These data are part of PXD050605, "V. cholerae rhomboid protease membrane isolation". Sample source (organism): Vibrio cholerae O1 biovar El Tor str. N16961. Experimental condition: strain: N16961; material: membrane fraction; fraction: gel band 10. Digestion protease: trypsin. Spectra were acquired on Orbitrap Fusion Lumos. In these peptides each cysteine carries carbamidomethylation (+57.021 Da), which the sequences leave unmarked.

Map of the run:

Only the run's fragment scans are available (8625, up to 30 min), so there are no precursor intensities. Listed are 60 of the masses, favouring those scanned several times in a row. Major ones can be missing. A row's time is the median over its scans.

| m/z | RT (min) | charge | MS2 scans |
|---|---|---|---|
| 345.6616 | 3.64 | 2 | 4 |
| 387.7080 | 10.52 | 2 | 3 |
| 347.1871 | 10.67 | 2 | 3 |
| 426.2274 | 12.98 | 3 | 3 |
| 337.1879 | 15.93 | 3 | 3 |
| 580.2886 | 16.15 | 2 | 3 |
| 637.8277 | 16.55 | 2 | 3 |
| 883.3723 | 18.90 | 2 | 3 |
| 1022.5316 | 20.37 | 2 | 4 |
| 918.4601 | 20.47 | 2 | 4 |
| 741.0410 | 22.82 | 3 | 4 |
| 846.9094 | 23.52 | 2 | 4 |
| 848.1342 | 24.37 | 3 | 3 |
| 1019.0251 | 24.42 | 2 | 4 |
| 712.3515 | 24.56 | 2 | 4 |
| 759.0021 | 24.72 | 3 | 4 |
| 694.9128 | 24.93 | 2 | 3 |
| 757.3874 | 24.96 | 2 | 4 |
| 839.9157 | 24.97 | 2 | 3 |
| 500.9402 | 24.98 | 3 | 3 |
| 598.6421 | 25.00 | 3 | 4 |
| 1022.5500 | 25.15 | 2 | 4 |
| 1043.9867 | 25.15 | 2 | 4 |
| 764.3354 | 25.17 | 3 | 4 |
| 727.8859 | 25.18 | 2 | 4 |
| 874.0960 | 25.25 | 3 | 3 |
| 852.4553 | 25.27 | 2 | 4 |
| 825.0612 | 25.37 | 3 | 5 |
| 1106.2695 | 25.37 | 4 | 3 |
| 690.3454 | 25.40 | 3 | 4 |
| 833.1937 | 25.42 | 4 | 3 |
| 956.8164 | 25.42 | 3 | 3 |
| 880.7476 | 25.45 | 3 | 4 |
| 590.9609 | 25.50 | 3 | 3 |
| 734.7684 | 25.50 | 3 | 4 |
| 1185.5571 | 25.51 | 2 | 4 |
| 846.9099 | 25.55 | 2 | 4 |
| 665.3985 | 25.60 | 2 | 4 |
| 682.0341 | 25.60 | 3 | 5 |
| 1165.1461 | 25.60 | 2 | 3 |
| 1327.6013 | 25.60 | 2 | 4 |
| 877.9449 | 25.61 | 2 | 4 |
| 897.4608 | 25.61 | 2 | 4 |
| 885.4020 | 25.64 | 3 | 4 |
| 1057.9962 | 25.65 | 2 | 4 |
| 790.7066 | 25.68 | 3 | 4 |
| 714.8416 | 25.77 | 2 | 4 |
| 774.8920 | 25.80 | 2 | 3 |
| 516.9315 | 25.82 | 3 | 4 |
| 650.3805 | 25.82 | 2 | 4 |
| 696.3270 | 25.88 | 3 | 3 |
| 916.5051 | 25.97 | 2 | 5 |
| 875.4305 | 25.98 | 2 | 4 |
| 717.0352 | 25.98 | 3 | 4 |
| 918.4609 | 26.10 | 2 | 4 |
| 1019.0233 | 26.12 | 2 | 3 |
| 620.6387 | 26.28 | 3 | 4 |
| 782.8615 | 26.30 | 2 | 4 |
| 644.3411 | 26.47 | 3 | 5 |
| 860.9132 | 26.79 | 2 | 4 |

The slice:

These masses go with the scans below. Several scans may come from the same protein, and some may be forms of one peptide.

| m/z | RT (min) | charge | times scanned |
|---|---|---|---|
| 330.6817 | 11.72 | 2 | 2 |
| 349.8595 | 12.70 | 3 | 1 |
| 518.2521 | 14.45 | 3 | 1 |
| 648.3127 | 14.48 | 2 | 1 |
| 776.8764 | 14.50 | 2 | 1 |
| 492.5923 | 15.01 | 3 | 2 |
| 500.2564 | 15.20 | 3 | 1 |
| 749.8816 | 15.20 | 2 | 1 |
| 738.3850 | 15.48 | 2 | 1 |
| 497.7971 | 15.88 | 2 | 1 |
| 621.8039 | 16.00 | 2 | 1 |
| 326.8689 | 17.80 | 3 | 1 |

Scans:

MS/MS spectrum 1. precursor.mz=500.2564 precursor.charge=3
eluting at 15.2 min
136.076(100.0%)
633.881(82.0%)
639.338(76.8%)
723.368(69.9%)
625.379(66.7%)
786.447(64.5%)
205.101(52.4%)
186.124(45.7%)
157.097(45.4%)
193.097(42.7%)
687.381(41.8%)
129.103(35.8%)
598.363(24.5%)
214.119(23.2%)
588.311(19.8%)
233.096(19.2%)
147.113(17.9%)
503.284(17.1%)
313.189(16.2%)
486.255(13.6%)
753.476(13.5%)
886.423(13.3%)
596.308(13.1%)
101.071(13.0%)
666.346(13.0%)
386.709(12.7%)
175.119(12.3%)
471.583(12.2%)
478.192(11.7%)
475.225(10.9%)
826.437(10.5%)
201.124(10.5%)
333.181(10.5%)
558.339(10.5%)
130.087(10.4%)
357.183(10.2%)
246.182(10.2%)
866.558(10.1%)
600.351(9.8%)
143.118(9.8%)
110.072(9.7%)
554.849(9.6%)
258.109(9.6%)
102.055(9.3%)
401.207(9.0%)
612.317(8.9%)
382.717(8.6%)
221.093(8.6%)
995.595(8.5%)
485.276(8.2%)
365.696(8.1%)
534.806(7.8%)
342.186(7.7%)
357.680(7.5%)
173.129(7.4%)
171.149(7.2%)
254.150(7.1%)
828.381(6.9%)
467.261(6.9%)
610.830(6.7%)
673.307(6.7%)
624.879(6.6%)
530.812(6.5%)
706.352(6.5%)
Proposed sequence: QKLNEYGYQEVK [0.99]
Peak annotations: 101.071 [a1] | 102.055 [immonium E] | 129.103 [y1-H2O] | 130.087 [y1-NH3] | 136.076 [immonium Y] | 147.113 [y1] | 246.182 [y2] | 467.261 [b4-NH3] | 478.192 [int. GYQE] | 485.276 [y4-H2O] | 486.255 [y4-NH3] | 503.284 [y4] | 596.308 [b5-NH3] | 666.346 [y5] | 723.368 [y6]

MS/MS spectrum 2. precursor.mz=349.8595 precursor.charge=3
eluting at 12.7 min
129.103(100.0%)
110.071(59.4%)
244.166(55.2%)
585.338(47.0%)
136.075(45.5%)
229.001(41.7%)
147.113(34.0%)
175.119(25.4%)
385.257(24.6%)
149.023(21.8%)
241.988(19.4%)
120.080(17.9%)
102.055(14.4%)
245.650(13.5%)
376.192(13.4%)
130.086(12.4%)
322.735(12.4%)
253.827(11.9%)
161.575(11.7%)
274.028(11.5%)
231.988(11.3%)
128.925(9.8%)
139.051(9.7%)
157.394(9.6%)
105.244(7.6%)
Proposed sequence: unassigned

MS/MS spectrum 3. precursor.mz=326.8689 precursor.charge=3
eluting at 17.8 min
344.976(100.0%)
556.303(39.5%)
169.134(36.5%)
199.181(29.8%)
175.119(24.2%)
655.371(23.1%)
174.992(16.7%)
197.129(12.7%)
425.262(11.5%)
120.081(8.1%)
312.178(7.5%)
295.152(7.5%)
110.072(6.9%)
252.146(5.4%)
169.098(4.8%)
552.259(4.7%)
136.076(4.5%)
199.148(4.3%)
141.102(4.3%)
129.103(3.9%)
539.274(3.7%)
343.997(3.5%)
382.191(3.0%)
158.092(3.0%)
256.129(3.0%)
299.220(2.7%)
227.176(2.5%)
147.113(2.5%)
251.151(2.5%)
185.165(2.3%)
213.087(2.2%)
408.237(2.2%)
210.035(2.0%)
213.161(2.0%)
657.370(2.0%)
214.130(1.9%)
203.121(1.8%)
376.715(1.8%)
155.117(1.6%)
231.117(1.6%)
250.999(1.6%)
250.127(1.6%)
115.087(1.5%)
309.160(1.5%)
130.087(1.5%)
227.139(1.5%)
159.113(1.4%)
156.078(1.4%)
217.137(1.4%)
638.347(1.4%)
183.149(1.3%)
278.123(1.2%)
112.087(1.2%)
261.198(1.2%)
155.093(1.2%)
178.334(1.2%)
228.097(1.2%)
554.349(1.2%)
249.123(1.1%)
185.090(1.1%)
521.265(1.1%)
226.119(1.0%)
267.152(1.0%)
Proposed sequence: LIPVMIHR [0.99]
Peak annotations: 110.072 [immonium H] | 112.087 [immonium R-NH3] | 158.092 [y1-NH3] | 175.119 [y1] | 199.181 [a2] | 227.176 [b2] | 295.152 [y2-NH3] | 312.178 [y2] | 376.715 [y6++] | 382.191 [int. MIH] | 408.237 [y3-NH3] | 425.262 [y3] | 539.274 [y4-NH3] | 556.303 [y4] | 638.347 [y5-NH3] | 655.371 [y5]

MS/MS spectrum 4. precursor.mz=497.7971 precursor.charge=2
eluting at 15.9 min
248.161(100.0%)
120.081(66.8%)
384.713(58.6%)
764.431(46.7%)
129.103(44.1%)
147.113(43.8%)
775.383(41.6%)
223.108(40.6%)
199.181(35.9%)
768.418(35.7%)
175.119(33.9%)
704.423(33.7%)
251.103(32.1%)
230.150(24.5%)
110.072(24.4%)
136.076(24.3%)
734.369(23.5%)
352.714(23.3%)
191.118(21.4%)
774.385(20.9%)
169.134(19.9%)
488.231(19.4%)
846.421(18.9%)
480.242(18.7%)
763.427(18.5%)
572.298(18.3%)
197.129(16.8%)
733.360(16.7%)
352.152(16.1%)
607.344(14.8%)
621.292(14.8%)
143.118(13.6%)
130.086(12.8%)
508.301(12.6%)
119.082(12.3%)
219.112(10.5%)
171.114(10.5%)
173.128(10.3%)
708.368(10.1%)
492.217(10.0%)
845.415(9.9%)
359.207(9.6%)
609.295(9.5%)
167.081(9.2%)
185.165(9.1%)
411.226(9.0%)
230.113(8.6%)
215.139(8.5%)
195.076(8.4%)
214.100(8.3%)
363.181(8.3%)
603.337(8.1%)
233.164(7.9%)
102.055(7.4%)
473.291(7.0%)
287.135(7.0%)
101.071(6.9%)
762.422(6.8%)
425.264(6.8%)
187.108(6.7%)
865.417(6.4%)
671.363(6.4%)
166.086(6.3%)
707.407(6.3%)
Relative to scan 3, the neutral mass is about 15.99 Da heavier. Shared peaks include that scan's y1 and y3. Shifted by that mass, divided by the ion's charge: that scan's y4 to 572.298, y5 to 671.363, y6++ to 384.713.
Proposed sequence: LIPVM(+15.99)IHR [0.99]
Peak annotations: 110.072 [immonium H] | 175.119 [y1] | 199.181 [a2] | 352.714 [y6-CH4SO++] | 384.713 [y6++] | 425.264 [y3] | 508.301 [y4-CH4SO] | 572.298 [y4] | 671.363 [y5] | 704.423 [y6-CH4SO] | 768.418 [y6]

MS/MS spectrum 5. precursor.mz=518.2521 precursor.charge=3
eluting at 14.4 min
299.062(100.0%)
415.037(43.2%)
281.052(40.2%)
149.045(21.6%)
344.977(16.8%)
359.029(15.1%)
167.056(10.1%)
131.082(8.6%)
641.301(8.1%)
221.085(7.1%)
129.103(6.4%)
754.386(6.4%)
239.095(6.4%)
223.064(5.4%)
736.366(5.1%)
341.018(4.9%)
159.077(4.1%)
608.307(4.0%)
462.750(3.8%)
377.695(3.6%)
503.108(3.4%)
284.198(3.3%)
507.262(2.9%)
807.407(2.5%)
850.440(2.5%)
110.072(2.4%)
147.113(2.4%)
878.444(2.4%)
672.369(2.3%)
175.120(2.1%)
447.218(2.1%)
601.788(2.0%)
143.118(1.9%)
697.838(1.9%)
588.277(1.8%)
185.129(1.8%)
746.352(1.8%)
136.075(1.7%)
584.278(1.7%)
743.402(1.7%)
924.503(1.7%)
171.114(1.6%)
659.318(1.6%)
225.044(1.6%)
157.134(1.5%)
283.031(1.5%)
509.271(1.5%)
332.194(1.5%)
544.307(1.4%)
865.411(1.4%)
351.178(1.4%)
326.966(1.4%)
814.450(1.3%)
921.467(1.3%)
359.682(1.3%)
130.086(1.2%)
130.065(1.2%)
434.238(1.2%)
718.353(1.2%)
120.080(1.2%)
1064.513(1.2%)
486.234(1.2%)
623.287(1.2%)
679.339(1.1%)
Proposed sequence: SASDKWAAGATGM(+15.99)GVK [0.90]
Peak annotations: 129.103 [y1-H2O] | 130.086 [y1-NH3] | 131.082 [a2] | 147.113 [y1] | 159.077 [b2] | 359.682 [y8-H2O++] | 507.262 [y5] | 544.307 [y6-CH4SO] | 608.307 [y6] | 672.369 [y8-CH4SO] | 679.339 [y7] | 697.838 [y14++] | 718.353 [y8-H2O] | 736.366 [y8] | 743.402 [y9-CH4SO] | 746.352 [b7] | 807.407 [y9] | 878.444 [y10] | 1064.513 [y11]

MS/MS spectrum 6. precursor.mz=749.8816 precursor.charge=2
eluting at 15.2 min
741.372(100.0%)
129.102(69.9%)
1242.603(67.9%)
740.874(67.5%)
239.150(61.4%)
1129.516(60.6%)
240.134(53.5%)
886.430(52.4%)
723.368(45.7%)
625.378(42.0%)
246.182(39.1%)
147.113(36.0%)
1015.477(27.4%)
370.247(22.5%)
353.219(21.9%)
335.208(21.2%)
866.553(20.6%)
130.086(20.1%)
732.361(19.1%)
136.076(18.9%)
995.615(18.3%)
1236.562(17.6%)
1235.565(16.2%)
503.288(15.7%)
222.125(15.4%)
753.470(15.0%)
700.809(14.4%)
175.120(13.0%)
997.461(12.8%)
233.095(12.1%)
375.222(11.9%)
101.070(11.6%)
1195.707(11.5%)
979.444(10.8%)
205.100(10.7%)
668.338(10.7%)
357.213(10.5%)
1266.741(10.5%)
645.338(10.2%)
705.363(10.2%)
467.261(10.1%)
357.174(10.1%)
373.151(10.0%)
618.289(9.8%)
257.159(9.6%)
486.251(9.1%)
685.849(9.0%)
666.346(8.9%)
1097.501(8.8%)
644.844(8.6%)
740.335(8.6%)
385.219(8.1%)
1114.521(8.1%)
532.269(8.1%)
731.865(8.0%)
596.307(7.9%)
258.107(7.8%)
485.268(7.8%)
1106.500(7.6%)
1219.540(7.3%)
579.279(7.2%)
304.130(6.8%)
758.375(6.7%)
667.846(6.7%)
The same neutral mass as scan 1, at another charge and at about the same time. Recurring here: that scan's y1, y2, y4, y5 and y6.
Proposed sequence: QKLNEYGYQEVK [0.99]
Peak annotations: 101.070 [a1] | 129.102 [y1-H2O] | 130.086 [y1-NH3] | 136.076 [immonium Y] | 147.113 [y1] | 239.150 [b2-H2O] | 240.134 [b2-NH3] | 246.182 [y2] | 257.159 [b2] | 258.107 [int. QE] | 353.219 [b3-NH3] | 357.174 [int. LNE] | 357.213 [y3-H2O] | 370.247 [b3] | 375.222 [y3] | 467.261 [b4-NH3] | 485.268 [y4-H2O] | 486.251 [y4-NH3] | 503.288 [y4] | 596.307 [b5-NH3] | 618.289 [b10-H2O++] | 666.346 [y5] | 685.849 [y11++] | 705.363 [y6-H2O] | 723.368 [y6] | 740.874 [parent-H2O++] | 741.372 [parent-NH3++] | 758.375 [b6-H2O] | 886.430 [y7] | 979.444 [b8-NH3] | 997.461 [y8-H2O] | 1015.477 [y8] | 1129.516 [y9] | 1235.565 [b10-H2O] | 1236.562 [b10-NH3] | 1242.603 [y10]

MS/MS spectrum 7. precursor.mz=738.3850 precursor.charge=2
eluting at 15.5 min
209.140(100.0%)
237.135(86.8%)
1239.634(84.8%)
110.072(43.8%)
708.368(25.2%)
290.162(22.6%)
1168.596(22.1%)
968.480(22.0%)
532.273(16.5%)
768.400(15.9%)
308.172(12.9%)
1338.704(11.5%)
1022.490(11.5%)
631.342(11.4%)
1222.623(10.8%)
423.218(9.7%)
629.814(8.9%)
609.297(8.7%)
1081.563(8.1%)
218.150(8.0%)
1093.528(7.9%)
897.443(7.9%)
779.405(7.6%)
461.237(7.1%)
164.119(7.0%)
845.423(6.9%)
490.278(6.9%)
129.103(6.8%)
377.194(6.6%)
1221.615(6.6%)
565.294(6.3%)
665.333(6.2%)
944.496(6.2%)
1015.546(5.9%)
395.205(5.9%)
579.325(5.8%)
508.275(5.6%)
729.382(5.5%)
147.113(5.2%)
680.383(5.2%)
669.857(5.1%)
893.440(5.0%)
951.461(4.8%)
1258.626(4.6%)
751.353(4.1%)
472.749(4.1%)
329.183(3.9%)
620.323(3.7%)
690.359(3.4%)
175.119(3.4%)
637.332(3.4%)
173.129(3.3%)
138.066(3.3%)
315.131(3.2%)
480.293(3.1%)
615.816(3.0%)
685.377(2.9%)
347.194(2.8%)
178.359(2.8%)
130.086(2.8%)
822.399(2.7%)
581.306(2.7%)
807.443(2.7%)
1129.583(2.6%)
Proposed sequence: HVASIAEHVANEAK [0.99]
Peak annotations: 110.072 [immonium H] | 129.103 [y1-H2O] | 130.086 [y1-NH3] | 147.113 [y1] | 209.140 [a2] | 218.150 [y2] | 237.135 [b2] | 290.162 [b3-H2O] | 308.172 [b3] | 315.131 [int. ANE] | 329.183 [y3-H2O] | 347.194 [y3] | 377.194 [b4-H2O] | 395.205 [b4] | 423.218 [b8++] | 461.237 [y4] | 472.749 [b9++] | 490.278 [b5-H2O] | 508.275 [b10++] | 532.273 [y5] | 565.294 [b11++] | 579.325 [b6] | 620.323 [y12++] | 629.814 [b12++] | 631.342 [y6] | 665.333 [b13++] | 669.857 [y13++] | 690.359 [b7-H2O] | 708.368 [b7] | 729.382 [parent-H2O++] | 768.400 [y7] | 845.423 [b8] | 897.443 [y8] | 944.496 [b9] | 951.461 [y9-NH3] | 968.480 [y9] | 1081.563 [y10] | 1129.583 [b11] | 1168.596 [y11] | 1221.615 [y12-H2O] | 1239.634 [y12] | 1258.626 [b12] | 1338.704 [y13]

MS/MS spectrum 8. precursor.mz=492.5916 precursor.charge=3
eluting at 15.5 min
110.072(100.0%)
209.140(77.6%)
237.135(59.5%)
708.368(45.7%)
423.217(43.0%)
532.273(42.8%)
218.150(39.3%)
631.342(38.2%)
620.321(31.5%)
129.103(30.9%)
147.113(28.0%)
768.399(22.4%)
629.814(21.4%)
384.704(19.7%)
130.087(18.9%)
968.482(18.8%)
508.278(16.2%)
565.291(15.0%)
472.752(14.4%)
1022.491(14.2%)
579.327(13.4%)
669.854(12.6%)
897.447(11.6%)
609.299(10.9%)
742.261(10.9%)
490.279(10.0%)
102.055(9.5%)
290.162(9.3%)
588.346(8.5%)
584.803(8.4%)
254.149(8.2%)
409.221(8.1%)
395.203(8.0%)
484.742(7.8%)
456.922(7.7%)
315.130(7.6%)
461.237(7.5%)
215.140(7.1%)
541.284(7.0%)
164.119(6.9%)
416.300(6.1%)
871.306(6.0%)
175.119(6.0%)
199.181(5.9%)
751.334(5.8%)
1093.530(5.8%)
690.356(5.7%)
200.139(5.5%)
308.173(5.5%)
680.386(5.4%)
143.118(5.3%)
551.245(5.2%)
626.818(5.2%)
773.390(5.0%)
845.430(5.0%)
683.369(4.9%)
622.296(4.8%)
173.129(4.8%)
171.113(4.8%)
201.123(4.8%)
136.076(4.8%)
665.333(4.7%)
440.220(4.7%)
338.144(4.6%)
The same neutral mass as scan 7, in a different charge state and at about the same time. The peaks in common include scan 7's y4, y5, y6, y7, y8, y9, y12++ and y13++.
Proposed sequence: HVASIAEHVANEAK [0.99]
Peak annotations: 102.055 [immonium E] | 110.072 [immonium H] | 129.103 [y1-H2O] | 130.087 [y1-NH3] | 143.118 [int. VA-CO] | 147.113 [y1] | 171.113 [int. VA] | 200.139 [y2-H2O] | 201.123 [y2-NH3] | 209.140 [a2] | 218.150 [y2] | 237.135 [b2] | 290.162 [b6++] | 308.173 [b3] | 315.130 [int. ANE] | 338.144 [int. AEH] | 384.704 [y7++] | 395.203 [b4] | 423.217 [b8++] | 440.220 [y8-H2O++] | 461.237 [y4] | 472.752 [b9++] | 484.742 [y9++] | 490.279 [b5-H2O] | 532.273 [y5] | 541.284 [y10++] | 565.291 [b11++] | 579.327 [b6] | 584.803 [y11++] | 620.321 [y12++] | 629.814 [b12++] | 631.342 [y6] | 665.333 [b13++] | 669.854 [y13++] | 690.356 [b7-H2O] | 708.368 [b7] | 768.399 [y7] | 845.430 [b8] | 897.447 [y8] | 968.482 [y9]

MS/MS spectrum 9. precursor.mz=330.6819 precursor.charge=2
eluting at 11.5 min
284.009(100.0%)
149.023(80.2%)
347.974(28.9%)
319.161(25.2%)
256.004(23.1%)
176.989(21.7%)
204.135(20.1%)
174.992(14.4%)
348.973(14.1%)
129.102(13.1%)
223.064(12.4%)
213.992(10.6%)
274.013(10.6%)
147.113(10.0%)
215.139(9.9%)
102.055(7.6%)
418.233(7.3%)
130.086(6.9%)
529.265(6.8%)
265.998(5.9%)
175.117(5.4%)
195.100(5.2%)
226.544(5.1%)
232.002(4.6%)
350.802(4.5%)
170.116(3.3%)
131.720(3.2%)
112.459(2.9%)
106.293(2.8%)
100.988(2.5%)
Proposed sequence: no reliable match

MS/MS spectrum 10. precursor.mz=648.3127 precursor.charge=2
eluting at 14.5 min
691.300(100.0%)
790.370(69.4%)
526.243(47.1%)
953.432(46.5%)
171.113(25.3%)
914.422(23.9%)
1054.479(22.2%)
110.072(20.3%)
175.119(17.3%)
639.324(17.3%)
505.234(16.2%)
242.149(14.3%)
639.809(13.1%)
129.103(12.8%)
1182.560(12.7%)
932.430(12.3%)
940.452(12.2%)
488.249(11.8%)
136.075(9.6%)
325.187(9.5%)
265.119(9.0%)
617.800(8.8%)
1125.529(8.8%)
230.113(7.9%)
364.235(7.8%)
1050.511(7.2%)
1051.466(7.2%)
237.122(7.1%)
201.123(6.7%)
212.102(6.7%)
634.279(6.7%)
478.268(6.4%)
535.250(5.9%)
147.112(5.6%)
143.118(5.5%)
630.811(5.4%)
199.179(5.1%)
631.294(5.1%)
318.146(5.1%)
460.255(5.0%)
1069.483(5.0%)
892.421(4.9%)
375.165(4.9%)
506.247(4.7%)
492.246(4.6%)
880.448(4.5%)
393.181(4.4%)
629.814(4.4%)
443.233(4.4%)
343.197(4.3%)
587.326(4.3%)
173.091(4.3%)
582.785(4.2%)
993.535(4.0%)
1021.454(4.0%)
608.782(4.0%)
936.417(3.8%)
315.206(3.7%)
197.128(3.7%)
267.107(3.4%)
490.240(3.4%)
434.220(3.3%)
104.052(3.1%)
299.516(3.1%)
Proposed sequence: LGATYVGESNER [0.99]
Peak annotations: 136.075 [immonium Y] | 143.118 [a2] | 171.113 [b2] | 173.091 [int. AT] | 175.119 [y1] | 212.102 [int. GAT-H2O] | 230.113 [int. GAT] | 237.122 [int. TY-CO] | 242.149 [b3] | 265.119 [int. TY] | 325.187 [b4-H2O] | 343.197 [b4] | 488.249 [b5-H2O] | 505.234 [y4] | 634.279 [y5] | 691.300 [y6] | 790.370 [y7] | 953.432 [y8] | 1054.479 [y9]

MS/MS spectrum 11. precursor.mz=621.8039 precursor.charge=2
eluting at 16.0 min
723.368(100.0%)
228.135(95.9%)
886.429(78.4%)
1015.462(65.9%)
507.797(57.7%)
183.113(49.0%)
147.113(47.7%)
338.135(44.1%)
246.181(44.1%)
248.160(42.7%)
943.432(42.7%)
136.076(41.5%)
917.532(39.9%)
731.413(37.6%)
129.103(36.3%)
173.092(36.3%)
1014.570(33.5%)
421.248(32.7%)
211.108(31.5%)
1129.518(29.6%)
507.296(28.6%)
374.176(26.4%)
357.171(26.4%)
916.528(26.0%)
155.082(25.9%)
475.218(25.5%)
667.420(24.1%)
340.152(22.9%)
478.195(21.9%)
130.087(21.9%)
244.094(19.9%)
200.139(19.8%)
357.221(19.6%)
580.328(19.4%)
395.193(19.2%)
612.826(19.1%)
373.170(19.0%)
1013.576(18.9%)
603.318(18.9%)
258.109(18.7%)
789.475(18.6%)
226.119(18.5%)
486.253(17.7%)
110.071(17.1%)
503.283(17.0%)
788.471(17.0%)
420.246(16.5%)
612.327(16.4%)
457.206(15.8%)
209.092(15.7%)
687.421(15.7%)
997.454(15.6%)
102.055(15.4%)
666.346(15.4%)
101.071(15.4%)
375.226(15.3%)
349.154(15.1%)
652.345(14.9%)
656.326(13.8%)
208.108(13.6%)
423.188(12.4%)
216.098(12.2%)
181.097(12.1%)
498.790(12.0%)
Relative to scan 1, the neutral mass is about 256.15 Da lighter. Recurring here: that scan's y1, y2, y4, y5 and y6.
Proposed sequence: LNEYGYQEVK [0.99]
Peak annotations: 101.071 [immonium Q] | 102.055 [immonium E] | 129.103 [y1-H2O] | 130.087 [y1-NH3] | 136.076 [immonium Y] | 147.113 [y1] | 200.139 [a2] | 211.108 [b2-NH3] | 228.135 [b2] | 246.181 [y2] | 340.152 [b3-NH3] | 375.226 [y3] | 478.195 [int. GYQE] | 486.253 [y4-NH3] | 503.283 [y4] | 666.346 [y5] | 723.368 [y6] | 886.429 [y7] | 997.454 [y8-H2O] | 1129.518 [y9]

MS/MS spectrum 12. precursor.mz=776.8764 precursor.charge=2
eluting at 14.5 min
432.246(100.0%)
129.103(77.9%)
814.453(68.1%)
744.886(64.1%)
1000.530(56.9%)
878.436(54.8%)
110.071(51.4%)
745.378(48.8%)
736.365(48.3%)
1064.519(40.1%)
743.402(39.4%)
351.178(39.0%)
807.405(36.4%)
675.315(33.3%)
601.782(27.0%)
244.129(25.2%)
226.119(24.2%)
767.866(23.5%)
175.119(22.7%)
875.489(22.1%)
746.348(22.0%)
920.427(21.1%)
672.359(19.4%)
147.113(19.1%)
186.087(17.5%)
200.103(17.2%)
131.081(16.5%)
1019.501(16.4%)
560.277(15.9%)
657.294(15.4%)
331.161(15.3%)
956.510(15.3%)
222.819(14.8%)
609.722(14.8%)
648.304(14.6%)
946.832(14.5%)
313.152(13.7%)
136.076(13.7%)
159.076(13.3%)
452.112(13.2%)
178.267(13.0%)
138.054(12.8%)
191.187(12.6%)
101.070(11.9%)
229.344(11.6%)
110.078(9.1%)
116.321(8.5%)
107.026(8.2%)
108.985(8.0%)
Same neutral mass as scan 5, at another charge and at about the same time. Shared peaks include scan 5's b2, b7, y1, y8, y9, y10 and y11.
Proposed sequence: SASDKWAAGATGM(+15.99)GVK [0.90]
Peak annotations: 129.103 [y1-H2O] | 131.081 [a2] | 147.113 [y1] | 159.076 [b2] | 200.103 [int. AAG] | 313.152 [int. SDK-H2O] | 331.161 [int. SDK] | 657.294 [b6-H2O] | 675.315 [b6] | 736.365 [y8] | 743.402 [y9-CH4SO] | 746.348 [b7] | 767.866 [parent-H2O++] | 807.405 [y9] | 878.436 [y10] | 1064.519 [y11]

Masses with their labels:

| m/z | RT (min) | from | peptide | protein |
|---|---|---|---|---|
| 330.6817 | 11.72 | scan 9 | unassigned | - |
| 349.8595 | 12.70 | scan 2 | unassigned | - |
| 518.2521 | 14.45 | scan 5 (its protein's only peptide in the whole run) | SASDKWAAGATGM(+15.99)GVK | pepB (rests on one peptide) |
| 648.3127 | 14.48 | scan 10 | LGATYVGESNER | thrS |
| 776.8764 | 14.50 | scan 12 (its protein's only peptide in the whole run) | SASDKWAAGATGM(+15.99)GVK | pepB (rests on one peptide) |
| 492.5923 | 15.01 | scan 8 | HVASIAEHVANEAK | rsfS |
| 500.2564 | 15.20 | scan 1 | QKLNEYGYQEVK | thrS |
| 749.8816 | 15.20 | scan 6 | QKLNEYGYQEVK | thrS |
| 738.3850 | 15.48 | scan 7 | HVASIAEHVANEAK | rsfS |
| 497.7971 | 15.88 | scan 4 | LIPVM(+15.99)IHR | thrS |
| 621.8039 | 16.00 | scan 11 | LNEYGYQEVK | thrS |
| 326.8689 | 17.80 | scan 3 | LIPVMIHR | thrS |

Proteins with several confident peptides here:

- Scans 1, 3, 4, 6, 10 and 11: 4 peptides of Threonine--tRNA ligase (thrS, Q9KMN7). These scans cover residues 284-295 and 494-513 of its 642 residues.